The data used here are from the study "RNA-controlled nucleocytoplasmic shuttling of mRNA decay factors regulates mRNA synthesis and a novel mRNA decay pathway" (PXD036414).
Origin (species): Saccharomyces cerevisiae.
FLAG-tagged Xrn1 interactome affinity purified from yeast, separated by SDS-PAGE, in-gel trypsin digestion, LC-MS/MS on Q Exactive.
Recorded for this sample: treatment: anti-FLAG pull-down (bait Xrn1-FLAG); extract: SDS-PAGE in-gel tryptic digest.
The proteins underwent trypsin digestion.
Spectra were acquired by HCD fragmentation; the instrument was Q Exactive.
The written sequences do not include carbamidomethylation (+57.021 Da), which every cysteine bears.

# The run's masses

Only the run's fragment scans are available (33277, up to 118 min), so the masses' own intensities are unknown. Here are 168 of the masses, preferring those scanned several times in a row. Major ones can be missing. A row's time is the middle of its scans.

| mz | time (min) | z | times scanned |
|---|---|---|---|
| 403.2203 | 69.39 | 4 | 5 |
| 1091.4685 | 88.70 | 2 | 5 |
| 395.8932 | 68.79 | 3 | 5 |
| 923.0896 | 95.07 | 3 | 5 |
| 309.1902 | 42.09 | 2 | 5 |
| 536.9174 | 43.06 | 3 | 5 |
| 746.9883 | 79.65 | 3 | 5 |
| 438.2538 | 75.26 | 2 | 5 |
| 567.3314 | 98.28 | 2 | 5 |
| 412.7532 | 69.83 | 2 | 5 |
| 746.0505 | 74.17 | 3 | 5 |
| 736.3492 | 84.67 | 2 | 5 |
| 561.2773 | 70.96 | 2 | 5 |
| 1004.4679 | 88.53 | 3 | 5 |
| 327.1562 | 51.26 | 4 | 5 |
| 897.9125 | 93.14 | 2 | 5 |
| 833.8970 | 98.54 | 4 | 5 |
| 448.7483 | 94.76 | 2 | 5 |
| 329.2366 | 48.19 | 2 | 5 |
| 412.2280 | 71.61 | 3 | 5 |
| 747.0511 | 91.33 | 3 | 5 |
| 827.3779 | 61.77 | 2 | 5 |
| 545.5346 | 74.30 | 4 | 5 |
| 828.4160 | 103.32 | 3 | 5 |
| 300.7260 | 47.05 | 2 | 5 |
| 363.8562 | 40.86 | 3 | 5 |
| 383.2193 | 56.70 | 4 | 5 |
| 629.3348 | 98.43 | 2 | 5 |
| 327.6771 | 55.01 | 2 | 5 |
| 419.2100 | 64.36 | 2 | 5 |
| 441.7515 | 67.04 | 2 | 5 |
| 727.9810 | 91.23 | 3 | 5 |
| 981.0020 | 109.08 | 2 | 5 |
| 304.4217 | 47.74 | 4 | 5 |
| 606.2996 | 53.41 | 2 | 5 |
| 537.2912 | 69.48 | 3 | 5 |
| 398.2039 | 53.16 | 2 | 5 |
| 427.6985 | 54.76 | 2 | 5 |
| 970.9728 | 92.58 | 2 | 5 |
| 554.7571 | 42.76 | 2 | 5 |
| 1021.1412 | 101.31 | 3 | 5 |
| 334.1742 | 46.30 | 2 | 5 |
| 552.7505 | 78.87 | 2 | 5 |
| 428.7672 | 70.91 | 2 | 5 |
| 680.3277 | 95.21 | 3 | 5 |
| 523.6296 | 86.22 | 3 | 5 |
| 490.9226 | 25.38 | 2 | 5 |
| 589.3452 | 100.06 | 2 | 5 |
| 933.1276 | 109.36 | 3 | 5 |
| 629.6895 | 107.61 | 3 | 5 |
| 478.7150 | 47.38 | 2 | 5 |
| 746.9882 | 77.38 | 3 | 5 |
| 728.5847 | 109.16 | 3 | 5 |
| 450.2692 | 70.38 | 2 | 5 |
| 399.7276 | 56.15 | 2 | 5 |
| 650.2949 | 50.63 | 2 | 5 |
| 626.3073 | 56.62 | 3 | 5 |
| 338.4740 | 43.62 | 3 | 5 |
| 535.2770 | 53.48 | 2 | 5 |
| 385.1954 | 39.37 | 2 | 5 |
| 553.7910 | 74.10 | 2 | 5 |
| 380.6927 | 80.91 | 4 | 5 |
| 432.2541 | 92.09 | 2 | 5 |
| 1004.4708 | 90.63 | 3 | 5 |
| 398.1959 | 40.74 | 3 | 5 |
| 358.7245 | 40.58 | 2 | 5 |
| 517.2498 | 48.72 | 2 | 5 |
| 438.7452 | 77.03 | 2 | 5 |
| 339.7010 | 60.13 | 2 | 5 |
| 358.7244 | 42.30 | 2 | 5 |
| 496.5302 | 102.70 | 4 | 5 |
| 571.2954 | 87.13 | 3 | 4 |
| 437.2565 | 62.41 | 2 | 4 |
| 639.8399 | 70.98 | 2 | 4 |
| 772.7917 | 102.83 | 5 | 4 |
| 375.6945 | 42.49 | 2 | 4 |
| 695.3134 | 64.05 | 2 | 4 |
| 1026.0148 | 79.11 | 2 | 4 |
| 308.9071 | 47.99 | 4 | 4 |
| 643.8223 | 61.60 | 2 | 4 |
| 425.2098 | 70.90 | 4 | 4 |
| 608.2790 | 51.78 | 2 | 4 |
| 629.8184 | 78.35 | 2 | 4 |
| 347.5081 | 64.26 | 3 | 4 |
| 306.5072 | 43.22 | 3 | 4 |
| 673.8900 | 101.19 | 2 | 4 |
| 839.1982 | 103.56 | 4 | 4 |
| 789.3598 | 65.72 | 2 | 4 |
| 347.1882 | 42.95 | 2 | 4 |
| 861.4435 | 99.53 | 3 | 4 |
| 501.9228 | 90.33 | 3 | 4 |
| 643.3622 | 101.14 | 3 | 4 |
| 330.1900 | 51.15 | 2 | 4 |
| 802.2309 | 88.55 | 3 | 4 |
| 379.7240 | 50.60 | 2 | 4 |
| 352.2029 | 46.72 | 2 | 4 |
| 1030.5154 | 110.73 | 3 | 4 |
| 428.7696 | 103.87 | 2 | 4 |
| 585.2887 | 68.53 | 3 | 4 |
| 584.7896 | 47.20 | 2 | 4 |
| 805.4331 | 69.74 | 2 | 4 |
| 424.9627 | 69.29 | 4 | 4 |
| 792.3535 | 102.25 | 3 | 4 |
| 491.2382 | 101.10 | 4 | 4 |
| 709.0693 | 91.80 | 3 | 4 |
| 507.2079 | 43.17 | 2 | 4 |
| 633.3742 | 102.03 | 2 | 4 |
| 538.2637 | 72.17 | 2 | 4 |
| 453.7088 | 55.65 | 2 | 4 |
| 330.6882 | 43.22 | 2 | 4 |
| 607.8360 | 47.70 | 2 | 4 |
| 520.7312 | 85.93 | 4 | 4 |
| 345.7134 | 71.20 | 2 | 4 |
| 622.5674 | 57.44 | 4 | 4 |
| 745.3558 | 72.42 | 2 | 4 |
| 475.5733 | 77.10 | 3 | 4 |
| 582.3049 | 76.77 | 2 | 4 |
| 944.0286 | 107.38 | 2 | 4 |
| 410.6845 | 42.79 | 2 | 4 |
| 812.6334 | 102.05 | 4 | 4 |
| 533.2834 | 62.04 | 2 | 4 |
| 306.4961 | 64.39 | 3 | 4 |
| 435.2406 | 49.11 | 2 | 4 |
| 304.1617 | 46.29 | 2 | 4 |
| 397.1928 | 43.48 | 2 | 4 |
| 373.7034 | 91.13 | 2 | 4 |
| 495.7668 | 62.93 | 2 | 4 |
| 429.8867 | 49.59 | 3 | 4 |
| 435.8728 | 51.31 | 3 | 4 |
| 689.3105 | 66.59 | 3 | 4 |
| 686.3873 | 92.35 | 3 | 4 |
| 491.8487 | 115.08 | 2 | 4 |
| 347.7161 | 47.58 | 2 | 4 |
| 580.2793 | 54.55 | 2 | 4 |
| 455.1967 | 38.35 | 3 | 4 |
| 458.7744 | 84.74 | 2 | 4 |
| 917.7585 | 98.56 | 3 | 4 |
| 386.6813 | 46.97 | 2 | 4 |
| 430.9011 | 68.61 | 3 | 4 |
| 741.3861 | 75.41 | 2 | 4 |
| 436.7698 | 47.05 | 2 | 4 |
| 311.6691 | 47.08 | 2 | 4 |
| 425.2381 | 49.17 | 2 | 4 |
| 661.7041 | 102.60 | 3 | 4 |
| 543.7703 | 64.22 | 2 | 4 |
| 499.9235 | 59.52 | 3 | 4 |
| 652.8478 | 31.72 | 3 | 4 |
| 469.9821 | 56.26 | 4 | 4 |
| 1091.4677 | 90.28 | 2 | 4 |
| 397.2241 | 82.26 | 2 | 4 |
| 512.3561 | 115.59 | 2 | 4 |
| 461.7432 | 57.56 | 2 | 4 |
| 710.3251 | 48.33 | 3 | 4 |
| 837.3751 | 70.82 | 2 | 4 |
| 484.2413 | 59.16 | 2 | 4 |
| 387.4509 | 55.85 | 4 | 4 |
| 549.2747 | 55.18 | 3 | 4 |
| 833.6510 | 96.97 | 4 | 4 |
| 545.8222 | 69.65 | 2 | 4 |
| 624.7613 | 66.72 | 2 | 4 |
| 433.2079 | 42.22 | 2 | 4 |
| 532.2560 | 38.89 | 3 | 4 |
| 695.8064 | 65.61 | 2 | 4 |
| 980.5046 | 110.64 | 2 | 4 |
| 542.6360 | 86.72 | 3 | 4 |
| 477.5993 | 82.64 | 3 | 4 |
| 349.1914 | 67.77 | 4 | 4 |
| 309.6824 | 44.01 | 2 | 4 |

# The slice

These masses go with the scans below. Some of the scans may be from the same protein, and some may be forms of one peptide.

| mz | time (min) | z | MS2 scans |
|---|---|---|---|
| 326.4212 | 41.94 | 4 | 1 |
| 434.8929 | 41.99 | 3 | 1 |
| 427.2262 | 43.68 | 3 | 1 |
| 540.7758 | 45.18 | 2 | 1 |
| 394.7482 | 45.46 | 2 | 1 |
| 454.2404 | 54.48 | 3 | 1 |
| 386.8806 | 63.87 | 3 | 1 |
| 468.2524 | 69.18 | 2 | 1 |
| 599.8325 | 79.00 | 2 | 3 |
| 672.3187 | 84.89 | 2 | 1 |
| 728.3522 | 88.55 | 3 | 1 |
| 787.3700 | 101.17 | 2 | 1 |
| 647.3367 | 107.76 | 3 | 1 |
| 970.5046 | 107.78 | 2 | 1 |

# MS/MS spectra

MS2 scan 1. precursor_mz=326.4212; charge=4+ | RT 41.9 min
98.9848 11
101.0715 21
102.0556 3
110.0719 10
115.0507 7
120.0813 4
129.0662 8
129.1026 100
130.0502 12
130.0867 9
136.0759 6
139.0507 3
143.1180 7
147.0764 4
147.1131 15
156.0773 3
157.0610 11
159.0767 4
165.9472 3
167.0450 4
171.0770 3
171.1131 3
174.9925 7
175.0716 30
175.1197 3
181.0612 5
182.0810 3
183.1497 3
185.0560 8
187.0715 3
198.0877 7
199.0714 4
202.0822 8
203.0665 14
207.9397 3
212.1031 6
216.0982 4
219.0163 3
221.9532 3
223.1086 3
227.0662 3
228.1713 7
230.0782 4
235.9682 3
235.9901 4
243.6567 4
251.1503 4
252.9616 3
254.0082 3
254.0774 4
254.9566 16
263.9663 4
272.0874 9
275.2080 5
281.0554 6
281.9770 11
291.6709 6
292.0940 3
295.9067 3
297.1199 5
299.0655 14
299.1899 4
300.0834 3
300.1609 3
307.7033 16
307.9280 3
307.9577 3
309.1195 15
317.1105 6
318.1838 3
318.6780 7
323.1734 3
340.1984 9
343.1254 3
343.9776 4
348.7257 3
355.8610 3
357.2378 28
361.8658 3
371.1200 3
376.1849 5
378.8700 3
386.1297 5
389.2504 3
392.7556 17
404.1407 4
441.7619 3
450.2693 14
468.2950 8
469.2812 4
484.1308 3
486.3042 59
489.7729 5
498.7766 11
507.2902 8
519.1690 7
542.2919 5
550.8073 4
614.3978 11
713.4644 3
Ions assigned: y1-H2O (129.1026), y1-NH3 (130.0867), y1 (147.1131), a2 (175.0716), b2-H2O (185.0560), b2 (203.0665), y4²⁺ (243.6567), b3-H2O (272.0874), y2 (275.2080), y5-NH3²⁺ (299.1899), y5²⁺ (307.7033), SND internal (317.1105), KPN internal (340.1984), y6-NH3²⁺ (348.7257), y6²⁺ (357.2378), b4-H2O (386.1297), y3 (389.2504), y7²⁺ (392.7556), b4 (404.1407), y8²⁺ (450.2693), y4-H2O (468.2950), y4-NH3 (469.2812), y4 (486.3042), y9-NH3²⁺ (498.7766), y9²⁺ (507.2902), b5 (519.1690), y10-NH3²⁺ (542.2919), y10²⁺ (550.8073), y5 (614.3978), y6 (713.4644)
Interpretation: DSSNDAVKPNKK
Estimated probability: 99%
Competing matches: nothing close
Protein: Threonine--tRNA ligase, cytoplasmic (THS1, P04801)

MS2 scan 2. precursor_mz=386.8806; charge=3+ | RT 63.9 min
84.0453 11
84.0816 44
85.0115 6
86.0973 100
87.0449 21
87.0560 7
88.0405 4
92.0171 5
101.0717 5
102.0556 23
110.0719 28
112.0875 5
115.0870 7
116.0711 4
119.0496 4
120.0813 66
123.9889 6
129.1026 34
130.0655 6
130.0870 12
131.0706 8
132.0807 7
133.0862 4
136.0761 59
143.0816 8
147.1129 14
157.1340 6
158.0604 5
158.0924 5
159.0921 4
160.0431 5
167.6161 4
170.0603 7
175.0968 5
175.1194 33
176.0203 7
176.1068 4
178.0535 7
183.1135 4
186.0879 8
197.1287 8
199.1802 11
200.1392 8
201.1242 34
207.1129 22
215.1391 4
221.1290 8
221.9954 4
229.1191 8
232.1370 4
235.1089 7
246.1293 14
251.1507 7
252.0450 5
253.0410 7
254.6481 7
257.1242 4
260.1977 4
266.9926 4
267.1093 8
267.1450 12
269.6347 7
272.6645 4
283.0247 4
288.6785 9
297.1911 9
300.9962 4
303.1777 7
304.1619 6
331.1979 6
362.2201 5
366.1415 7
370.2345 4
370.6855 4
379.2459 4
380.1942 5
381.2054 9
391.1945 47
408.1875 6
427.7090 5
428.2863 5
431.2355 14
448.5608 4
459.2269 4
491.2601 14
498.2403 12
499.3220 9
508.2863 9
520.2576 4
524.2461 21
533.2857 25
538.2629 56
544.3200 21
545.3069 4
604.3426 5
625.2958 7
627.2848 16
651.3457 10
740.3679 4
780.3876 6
Ions assigned: E-H2O immonium (84.0453), K-NH3 immonium (84.0816), L/I immonium (86.0973), E immonium (102.0556), H immonium (110.0719), R-NH3 immonium (112.0875), F immonium (120.0813), y1-NH3 (158.0924), y1 (175.1194), b4²⁺ (254.6481), y4²⁺ (269.6347), y2 (304.1619), b3-NH3 (362.2201), b3 (379.2459), LHE internal (380.1942), parent-NH3³⁺ (381.2054), y3 (391.1945), y7²⁺ (459.2269), b4-NH3 (491.2601), b4 (508.2863), y4-H2O (520.2576), y4 (538.2629), b5-NH3 (604.3426), y5 (651.3457), y6 (780.3876)
Interpretation: KLHEIFSER
Estimated probability: 99%
Competing matches: nothing close
Protein: Uncharacterized protein YGR266W (YGR266W, P53326)

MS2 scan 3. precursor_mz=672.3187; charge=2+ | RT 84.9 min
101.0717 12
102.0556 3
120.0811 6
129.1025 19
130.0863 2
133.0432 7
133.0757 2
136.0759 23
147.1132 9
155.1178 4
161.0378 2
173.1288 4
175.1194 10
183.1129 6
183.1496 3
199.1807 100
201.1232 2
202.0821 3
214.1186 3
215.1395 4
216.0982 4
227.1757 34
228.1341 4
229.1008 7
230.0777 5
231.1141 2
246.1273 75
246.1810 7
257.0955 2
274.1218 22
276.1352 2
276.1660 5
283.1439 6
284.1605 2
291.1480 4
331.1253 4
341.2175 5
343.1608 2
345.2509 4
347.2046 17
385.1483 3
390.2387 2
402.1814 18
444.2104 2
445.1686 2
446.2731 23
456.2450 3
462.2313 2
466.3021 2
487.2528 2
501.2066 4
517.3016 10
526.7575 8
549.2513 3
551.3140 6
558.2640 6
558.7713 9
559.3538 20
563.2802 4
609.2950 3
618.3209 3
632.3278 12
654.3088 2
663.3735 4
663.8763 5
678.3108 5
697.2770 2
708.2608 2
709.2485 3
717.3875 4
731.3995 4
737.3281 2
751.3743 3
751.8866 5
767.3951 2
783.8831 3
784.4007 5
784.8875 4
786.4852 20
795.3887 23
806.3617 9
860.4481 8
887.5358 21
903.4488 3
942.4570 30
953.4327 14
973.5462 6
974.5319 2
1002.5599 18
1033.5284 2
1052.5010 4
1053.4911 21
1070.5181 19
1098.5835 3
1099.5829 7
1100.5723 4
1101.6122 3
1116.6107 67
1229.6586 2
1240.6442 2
Ions assigned: Q immonium (101.0717), F immonium (120.0811), y1-H2O (129.1025), y1-NH3 (130.0863), a1 (133.0432), Y immonium (136.0759), y1 (147.1132), a2 (246.1273), y2 (246.1810), b2 (274.1218), y3 (345.2509), b3 (402.1814), y5 (517.3016), y9-H2O²⁺ (526.7575), b4 (549.2513), y6 (632.3278), y7 (795.3887), y8 (942.4570), y9-H2O (1052.5010), y9-NH3 (1053.4911), y9 (1070.5181)
Interpretation: CLQFYDGDVVK
Estimated probability: 99%
Competing matches: nothing close
Protein: Endonuclease CUE2 (CUE2, P36075)
Looks chimeric with: LINDTNLIVATR [z=2] - y1 (175.1194), b2 (227.1757), y2 (276.1660), b3 (341.2175), y3 (347.2046), y4 (446.2731), b4 (456.2450), y5 (559.3538), y7 (786.4852), y8 (887.5358), y9 (1002.5599), y10 (1116.6107)

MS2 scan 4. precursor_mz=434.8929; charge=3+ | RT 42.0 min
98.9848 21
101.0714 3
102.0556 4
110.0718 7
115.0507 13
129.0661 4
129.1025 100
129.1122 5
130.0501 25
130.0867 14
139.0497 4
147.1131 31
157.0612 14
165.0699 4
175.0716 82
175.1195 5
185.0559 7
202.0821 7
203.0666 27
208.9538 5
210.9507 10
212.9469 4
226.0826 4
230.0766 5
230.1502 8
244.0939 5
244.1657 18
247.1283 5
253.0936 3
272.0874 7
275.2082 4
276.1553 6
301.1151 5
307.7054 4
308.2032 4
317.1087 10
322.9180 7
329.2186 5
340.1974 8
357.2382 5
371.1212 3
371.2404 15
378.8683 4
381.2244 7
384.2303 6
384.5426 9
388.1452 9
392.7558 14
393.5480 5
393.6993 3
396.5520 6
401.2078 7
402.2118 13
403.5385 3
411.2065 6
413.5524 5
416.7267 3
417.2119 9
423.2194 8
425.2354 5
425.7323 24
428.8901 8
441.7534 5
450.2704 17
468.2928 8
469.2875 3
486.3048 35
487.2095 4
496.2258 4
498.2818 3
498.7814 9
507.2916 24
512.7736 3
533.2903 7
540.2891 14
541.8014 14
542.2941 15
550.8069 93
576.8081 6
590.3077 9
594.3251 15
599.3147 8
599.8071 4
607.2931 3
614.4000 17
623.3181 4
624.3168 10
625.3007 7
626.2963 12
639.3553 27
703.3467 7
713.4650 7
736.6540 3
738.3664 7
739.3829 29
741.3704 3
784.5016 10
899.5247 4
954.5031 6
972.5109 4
Same neutral mass as scan 1, in a different charge state and at about the same time. Recurring here: scan 1's y5, y5²⁺, y6, y6²⁺, y7²⁺, y8²⁺, y9²⁺ and y10²⁺.
Ions assigned: y1-H2O (129.1025), y1-NH3 (130.0867), y1 (147.1131), a2 (175.0716), b2-H2O (185.0559), SN internal (202.0821), b2 (203.0666), ND internal (230.0766), b3-H2O (272.0874), y2 (275.2082), NDA internal (301.1151), y5²⁺ (307.7054), SND internal (317.1087), KPN internal (340.1974), y6²⁺ (357.2382), y3-H2O (371.2404), SNDA internal (388.1452), y7²⁺ (392.7558), y11³⁺ (396.5520), parent-H2O³⁺ (428.8901), y8-NH3²⁺ (441.7534), y8²⁺ (450.2704), y4-H2O (468.2928), y4 (486.3048), y9-H2O²⁺ (498.2818), y9-NH3²⁺ (498.7814), y9²⁺ (507.2916), y10-H2O²⁺ (541.8014), y10-NH3²⁺ (542.2941), y10²⁺ (550.8069), y11²⁺ (594.3251), y5 (614.4000), y6 (713.4650), y7 (784.5016), y8 (899.5247)
Interpretation: DSSNDAVKPNKK
Estimated probability: 99%
Competing matches: nothing close
Protein: Threonine--tRNA ligase, cytoplasmic (THS1, P04801)

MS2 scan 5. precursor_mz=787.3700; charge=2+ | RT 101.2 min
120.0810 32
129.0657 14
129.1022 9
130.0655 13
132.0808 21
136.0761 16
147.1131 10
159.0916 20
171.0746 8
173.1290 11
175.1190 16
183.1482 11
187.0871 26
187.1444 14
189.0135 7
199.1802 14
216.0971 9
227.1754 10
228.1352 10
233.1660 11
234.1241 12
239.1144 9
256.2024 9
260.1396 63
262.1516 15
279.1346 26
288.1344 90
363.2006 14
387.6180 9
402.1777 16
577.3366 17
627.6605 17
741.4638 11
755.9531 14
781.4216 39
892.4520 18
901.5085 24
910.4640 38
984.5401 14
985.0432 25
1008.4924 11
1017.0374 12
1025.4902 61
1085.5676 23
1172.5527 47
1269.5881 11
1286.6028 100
Ions assigned: F immonium (120.0810), W immonium (159.0916), y1 (175.1190), a2 (260.1396), y2 (262.1516), b2 (288.1344), y3 (363.2006), b3 (402.1777), y5 (577.3366), y7 (781.4216), y8-H2O (892.4520), y8 (910.4640), y9 (1025.4902), y10 (1172.5527), y11 (1286.6028)
Interpretation: TWNFDEGFTLTSR
Estimated probability: 99%
Competing matches: nothing close
Protein: Endonuclease CUE2 (CUE2, P36075)

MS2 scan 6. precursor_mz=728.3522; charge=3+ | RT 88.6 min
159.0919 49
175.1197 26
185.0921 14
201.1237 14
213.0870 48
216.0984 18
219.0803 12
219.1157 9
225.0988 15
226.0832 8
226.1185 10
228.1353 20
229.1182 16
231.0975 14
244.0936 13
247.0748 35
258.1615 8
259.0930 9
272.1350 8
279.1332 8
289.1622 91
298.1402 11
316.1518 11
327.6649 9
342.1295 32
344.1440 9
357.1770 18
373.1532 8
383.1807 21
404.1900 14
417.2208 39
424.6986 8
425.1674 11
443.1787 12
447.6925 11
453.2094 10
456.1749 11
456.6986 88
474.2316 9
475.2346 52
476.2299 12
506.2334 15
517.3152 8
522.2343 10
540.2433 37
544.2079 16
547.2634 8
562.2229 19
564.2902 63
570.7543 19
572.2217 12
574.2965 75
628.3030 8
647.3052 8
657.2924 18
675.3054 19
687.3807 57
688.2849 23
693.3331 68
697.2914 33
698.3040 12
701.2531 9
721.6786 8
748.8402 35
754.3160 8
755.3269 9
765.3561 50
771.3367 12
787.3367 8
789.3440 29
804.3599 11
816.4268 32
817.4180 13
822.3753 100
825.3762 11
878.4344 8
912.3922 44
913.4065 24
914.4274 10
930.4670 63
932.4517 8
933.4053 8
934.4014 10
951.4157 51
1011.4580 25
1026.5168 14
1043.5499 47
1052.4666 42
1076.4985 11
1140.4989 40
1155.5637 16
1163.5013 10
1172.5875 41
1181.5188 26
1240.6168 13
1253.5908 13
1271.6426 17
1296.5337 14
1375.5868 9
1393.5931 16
Ions assigned: y1 (175.1197), SP internal (185.0921), SL internal (201.1237), NE-CO internal (216.0984), b2 (225.0988), NE-H2O internal (226.0832), PQ internal (226.1185), LN internal (228.1353), LD internal (229.1182), NE internal (244.0936), y2-NH3 (272.1350), y2 (289.1622), SLD-H2O internal (298.1402), SLD internal (316.1518), ELN internal (357.1770), PQM(ox) internal (373.1532), b7²⁺ (383.1807), y3 (404.1900), b8-H2O²⁺ (447.6925), b4 (453.2094), b8²⁺ (456.6986), b9²⁺ (506.2334), b5-H2O (522.2343), b5 (540.2433), b10²⁺ (570.7543), y5 (574.2965), y6 (687.3807), b13²⁺ (748.8402), b7 (765.3561), y7 (816.4268), b8 (912.3922), y16-H2O²⁺ (914.4274), y8 (930.4670), b9 (1011.4580), y9-NH3 (1026.5168), y9 (1043.5499), b10-CH4SO (1076.4985), b10 (1140.4989), y10-NH3 (1155.5637), y10 (1172.5875), b11 (1253.5908)
Interpretation: HSLDSPQM(ox)VELNELVADNR
Estimated probability: 99%
Competing matches: nothing close
Protein: Endonuclease CUE2 (CUE2, P36075)
Looks chimeric with: MDLDSINPDETEEEFQNR [z=3] - b2 (247.0748), y3 (417.2208), b5 (562.2229), y4 (564.2902), b6 (675.3054), y5 (693.3331), b7 (789.3440), y6 (822.3753), y7 (951.4157), y8 (1052.4666), y10 (1296.5337), y11 (1393.5931)

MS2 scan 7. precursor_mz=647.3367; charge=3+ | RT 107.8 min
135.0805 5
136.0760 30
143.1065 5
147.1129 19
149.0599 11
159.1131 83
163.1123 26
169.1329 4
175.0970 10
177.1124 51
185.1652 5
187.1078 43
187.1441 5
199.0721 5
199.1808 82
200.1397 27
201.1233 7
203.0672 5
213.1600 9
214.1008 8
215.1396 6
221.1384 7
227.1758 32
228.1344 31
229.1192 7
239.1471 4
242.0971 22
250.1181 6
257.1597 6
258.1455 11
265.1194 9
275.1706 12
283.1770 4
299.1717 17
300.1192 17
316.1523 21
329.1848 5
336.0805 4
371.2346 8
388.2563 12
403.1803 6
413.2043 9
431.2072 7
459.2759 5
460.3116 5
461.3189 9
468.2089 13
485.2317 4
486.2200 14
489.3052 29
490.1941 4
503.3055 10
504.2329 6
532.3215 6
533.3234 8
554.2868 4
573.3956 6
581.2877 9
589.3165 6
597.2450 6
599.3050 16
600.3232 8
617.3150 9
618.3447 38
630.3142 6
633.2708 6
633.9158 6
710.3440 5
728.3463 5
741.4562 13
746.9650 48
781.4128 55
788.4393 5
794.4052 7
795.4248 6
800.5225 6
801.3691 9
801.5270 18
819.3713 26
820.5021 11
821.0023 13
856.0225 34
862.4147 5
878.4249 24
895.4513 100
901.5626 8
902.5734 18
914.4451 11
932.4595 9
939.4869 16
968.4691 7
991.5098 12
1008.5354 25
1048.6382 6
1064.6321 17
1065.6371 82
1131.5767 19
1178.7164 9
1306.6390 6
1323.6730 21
Ions assigned: Y immonium (136.0760), y1 (147.1129), a2 (159.1131), b2 (187.1078), TI-CO internal (187.1441), LL-CO internal (199.1808), LN-CO internal (200.1397), IS internal (201.1233), SD internal (203.0672), TI internal (215.1396), LL internal (227.1758), LN internal (228.1344), VE internal (229.1192), y2-H2O (257.1597), y2-NH3 (258.1455), y2 (275.1706), b3 (316.1523), y3-NH3 (371.2346), y3 (388.2563), b4 (403.1803), b5-H2O (486.2200), y4 (489.3052), b5 (504.2329), a6 (589.3165), b6-H2O (599.3050), b6 (617.3150), y5 (618.3447), y6 (781.4128), b8-H2O (801.3691), b8 (819.3713), y7-NH3 (878.4249), y7 (895.4513), b9-H2O (914.4451), b9 (932.4595), y8-NH3 (991.5098), y8 (1008.5354), y11-NH3 (1306.6390), y11 (1323.6730)
Interpretation: SVESTISDLLNYETLQK
Estimated probability: 99%
Competing matches: nothing close
Protein: Endonuclease CUE2 (CUE2, P36075)

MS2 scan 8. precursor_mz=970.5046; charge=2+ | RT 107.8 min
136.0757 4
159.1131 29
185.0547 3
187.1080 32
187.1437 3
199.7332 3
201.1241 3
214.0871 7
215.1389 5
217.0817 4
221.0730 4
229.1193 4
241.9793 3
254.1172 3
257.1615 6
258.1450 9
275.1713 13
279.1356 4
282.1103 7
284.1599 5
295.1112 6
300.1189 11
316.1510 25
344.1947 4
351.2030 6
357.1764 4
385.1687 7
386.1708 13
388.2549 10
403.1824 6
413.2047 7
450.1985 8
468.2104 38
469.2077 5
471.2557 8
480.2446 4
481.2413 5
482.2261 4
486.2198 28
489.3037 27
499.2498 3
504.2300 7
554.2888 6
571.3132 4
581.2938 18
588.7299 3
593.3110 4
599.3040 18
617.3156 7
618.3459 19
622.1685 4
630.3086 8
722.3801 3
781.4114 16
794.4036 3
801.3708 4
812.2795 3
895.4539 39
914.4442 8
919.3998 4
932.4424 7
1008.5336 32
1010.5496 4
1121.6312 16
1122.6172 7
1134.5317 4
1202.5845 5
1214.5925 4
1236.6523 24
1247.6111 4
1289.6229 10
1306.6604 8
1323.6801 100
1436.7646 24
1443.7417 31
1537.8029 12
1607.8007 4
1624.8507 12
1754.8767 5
The same neutral mass as scan 7, at another charge and at about the same time. Shared peaks include scan 7's y2, y3, y4, y5, y6, y7, y8 and y11.
Ions assigned: Y immonium (136.0757), a2 (159.1131), b2 (187.1080), TI-CO internal (187.1437), IS internal (201.1241), TI internal (215.1389), ES internal (217.0817), VE internal (229.1193), y2-H2O (257.1615), y2-NH3 (258.1450), y2 (275.1713), b3 (316.1510), b4-H2O (385.1687), y3 (388.2549), b4 (403.1824), b5-H2O (486.2198), y4 (489.3037), b5 (504.2300), b6-H2O (599.3040), b6 (617.3156), y5 (618.3459), y6 (781.4114), b8-H2O (801.3708), y7 (895.4539), b9-H2O (914.4442), y8 (1008.5336), y9 (1121.6312), y10 (1236.6523), y11-NH3 (1306.6604), y11 (1323.6801), y12 (1436.7646), y13 (1537.8029), y14 (1624.8507)
Interpretation: SVESTISDLLNYETLQK
Estimated probability: 90%
Competing matches: nothing close
Protein: Endonuclease CUE2 (CUE2, P36075)

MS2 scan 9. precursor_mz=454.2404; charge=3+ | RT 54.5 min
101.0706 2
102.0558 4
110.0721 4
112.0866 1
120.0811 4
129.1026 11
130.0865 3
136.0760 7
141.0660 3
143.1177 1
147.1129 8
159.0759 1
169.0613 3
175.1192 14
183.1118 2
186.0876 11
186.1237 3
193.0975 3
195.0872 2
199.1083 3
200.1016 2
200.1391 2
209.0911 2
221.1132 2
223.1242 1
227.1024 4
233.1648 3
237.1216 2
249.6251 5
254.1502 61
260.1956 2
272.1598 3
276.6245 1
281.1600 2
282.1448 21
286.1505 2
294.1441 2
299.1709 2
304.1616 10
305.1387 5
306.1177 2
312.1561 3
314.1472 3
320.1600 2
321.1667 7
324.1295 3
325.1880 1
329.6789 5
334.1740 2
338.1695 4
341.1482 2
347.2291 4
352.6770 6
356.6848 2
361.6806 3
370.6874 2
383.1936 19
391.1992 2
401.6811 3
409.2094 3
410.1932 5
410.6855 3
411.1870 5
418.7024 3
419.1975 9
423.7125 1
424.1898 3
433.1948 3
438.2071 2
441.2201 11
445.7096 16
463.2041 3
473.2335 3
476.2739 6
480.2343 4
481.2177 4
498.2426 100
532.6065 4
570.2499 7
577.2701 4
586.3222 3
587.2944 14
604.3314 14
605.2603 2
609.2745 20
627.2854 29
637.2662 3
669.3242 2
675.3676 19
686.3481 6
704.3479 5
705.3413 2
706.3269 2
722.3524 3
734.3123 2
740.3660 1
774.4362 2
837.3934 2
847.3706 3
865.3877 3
Ions assigned: Q immonium (101.0706), E immonium (102.0558), y1-H2O (129.1026), y1-NH3 (130.0865), y1 (147.1129), b2 (186.1237), b5²⁺ (237.1216), y2 (260.1956), b6²⁺ (294.1441), y3 (347.2291), b5 (473.2335), y4 (476.2739), b6-NH3 (570.2499), y5-H2O (586.3222), y5 (604.3314), b7-NH3 (669.3242), y6 (675.3676), b7 (686.3481), y7 (774.4362)
Interpretation: GKESANVAQESLK
Estimated probability: 99%
Competing matches: nothing close
Protein: Endonuclease CUE2 (CUE2, P36075)

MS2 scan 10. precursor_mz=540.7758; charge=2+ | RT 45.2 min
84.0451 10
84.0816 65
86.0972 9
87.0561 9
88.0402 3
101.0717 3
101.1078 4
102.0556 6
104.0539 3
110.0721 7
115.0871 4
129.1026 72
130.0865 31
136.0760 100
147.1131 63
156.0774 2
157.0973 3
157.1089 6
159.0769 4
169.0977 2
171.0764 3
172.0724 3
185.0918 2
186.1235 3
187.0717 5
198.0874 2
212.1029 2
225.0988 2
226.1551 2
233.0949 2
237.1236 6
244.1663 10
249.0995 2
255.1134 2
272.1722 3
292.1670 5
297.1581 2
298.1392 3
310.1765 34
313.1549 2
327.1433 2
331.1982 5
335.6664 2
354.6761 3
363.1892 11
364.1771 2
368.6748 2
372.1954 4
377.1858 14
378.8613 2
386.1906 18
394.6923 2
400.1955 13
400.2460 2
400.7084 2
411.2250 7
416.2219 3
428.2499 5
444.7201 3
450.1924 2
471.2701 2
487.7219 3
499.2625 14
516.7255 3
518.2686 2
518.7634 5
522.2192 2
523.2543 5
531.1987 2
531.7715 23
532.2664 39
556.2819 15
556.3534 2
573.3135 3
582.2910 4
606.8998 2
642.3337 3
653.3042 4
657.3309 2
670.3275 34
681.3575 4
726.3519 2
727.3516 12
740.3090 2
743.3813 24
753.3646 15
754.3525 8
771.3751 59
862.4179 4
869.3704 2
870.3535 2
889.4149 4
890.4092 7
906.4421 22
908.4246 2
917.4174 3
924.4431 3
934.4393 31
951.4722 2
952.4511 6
Ions assigned: E-H2O immonium (84.0451), K-NH3 immonium (84.0816), N immonium (87.0561), K immonium (101.1078), E immonium (102.0556), y1-H2O (129.1026), y1-NH3 (130.0865), Y immonium (136.0760), y1 (147.1131), VG internal (157.0973), GN internal (172.0724), y2-H2O (292.1670), y2 (310.1765), b6²⁺ (335.6664), a3 (372.1954), b7-H2O²⁺ (377.1858), b7²⁺ (386.1906), b3 (400.1955), y3 (411.2250), a4 (471.2701), b4 (499.2625), parent-H2O²⁺ (531.7715), parent-NH3²⁺ (532.2664), b5 (556.2819), y5 (582.2910), a6 (642.3337), b6-NH3 (653.3042), b6 (670.3275), y6 (681.3575), a7 (743.3813), b7-H2O (753.3646), b7-NH3 (754.3525), b7 (771.3751), a8 (906.4421), b8-NH3 (917.4174), y8 (924.4431), b8 (934.4393)
Interpretation: RNEVGNTYK
Estimated probability: 99%
Competing matches: nothing close
Protein: Endonuclease CUE2 (CUE2, P36075)

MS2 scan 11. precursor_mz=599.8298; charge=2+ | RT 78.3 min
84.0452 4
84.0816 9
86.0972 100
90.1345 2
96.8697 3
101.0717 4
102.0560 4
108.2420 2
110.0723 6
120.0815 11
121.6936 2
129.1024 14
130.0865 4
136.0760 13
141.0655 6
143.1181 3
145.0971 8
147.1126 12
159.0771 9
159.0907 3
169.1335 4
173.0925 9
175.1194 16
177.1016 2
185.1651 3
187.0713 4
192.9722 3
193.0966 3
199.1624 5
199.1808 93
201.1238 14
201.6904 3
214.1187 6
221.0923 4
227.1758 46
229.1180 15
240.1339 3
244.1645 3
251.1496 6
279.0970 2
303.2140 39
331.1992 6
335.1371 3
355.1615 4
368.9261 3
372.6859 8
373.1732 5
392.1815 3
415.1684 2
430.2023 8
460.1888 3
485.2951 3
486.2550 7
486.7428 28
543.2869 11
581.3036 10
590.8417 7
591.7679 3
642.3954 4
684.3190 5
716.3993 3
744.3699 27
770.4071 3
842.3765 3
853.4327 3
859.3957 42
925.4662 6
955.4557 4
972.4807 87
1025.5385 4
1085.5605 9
Ions assigned: K-NH3 immonium (84.0816), L/I immonium (86.0972), Y immonium (136.0760), y1 (175.1194), a2 (199.1808), LD-CO internal (201.1238), b2 (227.1758), LD internal (229.1180), DY internal (279.0970), y2 (303.2140), y5²⁺ (372.6859), LDY internal (392.1815), y6²⁺ (430.2023), y7²⁺ (486.7428), y8²⁺ (543.2869), y4 (581.3036), y5 (744.3699), y6-NH3 (842.3765), y6 (859.3957), y7-NH3 (955.4557), y7 (972.4807), y8 (1085.5605)
Interpretation: IILDYYDKR
Estimated probability: 99%
Competing matches: nothing close
Protein: Endonuclease CUE2 (CUE2, P36075)

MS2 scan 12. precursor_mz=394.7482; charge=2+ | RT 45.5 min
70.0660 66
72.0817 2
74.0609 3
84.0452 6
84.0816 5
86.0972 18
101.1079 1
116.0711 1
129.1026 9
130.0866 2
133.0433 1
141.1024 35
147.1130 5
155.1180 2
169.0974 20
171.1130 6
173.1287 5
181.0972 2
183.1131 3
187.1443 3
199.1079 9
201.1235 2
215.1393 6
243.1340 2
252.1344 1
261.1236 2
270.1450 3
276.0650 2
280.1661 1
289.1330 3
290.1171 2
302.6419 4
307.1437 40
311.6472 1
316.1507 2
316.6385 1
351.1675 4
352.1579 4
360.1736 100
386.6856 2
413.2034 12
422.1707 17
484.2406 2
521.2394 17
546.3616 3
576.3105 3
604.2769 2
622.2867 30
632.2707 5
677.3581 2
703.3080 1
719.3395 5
Ions assigned: E-H2O immonium (84.0452), K-NH3 immonium (84.0816), L/I immonium (86.0972), K immonium (101.1079), y1-H2O (129.1026), y1-NH3 (130.0866), y1 (147.1130), a2 (215.1393), b2 (243.1340), y5 (546.3616)
Interpretation: LESALKK
Estimated probability: 60%
Competing matches: nothing close
Protein: Threonine--tRNA ligase, cytoplasmic (THS1, P04801) (or a close relative), if the peptide is right
Looks chimeric with: APTVDCK [z=2] - b2 (169.0974), b3 (270.1450), y2 (307.1437), y3 (422.1707), b5 (484.2406), y4 (521.2394), y5 (622.2867), y6 (719.3395)

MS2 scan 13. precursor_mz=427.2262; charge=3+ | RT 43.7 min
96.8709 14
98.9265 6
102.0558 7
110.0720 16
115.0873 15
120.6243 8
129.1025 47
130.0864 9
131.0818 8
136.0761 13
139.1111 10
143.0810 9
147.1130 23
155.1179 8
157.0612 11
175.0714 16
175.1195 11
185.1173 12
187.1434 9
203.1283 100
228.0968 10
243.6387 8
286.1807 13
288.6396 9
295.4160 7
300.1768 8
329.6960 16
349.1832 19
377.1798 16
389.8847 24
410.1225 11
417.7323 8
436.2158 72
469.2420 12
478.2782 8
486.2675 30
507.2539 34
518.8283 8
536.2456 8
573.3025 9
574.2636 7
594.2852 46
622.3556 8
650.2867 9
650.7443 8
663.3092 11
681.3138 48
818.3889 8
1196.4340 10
Ions assigned: b2²⁺ (129.1025), SS-H2O internal (157.0612), SS internal (175.0714), y1 (175.1195), b4²⁺ (243.6387), y6-H2O²⁺ (288.6396), b5²⁺ (300.1768), y3 (349.1832), y4 (436.2158), b4-NH3 (469.2420), b4 (486.2675), y5 (507.2539), y6 (594.2852), y7-H2O (663.3092), y7 (681.3138)
Interpretation: KKNDISSASSSR
Estimated probability: 99%
Competing matches: nothing close
Protein: Tyrosine-protein phosphatase CDC14 (CDC14, Q00684)

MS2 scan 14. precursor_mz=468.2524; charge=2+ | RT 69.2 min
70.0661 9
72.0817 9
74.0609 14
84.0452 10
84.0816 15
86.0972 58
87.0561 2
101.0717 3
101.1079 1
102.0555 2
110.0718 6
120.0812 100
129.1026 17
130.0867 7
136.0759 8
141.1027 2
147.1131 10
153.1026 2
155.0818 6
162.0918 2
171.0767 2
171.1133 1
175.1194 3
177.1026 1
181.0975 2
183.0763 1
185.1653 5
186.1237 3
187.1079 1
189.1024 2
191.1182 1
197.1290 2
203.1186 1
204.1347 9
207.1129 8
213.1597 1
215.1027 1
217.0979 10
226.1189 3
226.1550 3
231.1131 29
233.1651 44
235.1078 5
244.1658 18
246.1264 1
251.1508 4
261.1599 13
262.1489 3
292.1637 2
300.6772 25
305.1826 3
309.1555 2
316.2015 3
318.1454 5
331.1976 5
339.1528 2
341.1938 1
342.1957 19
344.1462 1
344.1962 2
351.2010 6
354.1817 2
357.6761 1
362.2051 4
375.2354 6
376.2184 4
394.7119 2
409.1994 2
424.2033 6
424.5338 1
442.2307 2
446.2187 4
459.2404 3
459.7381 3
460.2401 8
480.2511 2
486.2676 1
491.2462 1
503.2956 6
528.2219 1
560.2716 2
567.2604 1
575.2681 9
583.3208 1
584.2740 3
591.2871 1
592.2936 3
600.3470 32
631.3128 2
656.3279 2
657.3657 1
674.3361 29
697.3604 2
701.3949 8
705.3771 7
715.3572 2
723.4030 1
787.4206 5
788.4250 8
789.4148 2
Ions assigned: P immonium (70.0661), T immonium (74.0609), Q-NH3 immonium (84.0452), L/I immonium (86.0972), Q immonium (101.0717), F immonium (120.0812), y1 (175.1194), a2 (207.1129), b2-H2O (217.0979), PQ internal (226.1189), b2 (235.1078), y2 (262.1489), y5-NH3²⁺ (292.1637), y5²⁺ (300.6772), b3-H2O (318.1454), y6-H2O²⁺ (342.1957), y6²⁺ (351.2010), y3 (375.2354), parent-NH3²⁺ (459.7381), y4-NH3 (486.2676), y4 (503.2956), y5-NH3 (583.3208), y5 (600.3470), y6 (701.3949), y7 (788.4250)
Interpretation: FSTPQISR
Estimated probability: 99%
Competing matches: nothing close
Protein: Endonuclease CUE2 (CUE2, P36075)

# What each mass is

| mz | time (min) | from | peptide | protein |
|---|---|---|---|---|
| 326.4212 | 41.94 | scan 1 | DSSNDAVKPNKK | THS1 |
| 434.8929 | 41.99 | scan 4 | DSSNDAVKPNKK | THS1 |
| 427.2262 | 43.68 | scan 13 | KKNDISSASSSR | CDC14 |
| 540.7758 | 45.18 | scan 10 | RNEVGNTYK | CUE2 |
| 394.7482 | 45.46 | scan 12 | LESALKK (uncertain) | THS1 (or a close relative), if the peptide is right |
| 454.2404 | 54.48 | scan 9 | GKESANVAQESLK | CUE2 |
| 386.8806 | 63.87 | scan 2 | KLHEIFSER | YGR266W |
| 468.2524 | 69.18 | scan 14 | FSTPQISR | CUE2 |
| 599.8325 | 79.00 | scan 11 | IILDYYDKR | CUE2 |
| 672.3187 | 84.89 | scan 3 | CLQFYDGDVVK | CUE2 |
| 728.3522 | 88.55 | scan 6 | HSLDSPQM(ox)VELNELVADNR | CUE2 |
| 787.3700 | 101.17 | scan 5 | TWNFDEGFTLTSR | CUE2 |
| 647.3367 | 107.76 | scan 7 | SVESTISDLLNYETLQK | CUE2 |
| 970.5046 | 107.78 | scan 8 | SVESTISDLLNYETLQK | CUE2 |

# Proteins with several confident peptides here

- Scans 3, 5, 6, 7, 8, 9, 10, 11 and 14: 8 peptides of Endonuclease CUE2 (CUE2, P36075). These scans cover residues 85-101, 161-169, 206-218, 225-243, 256-266, 284-296 and 306-322 of its 443 residues.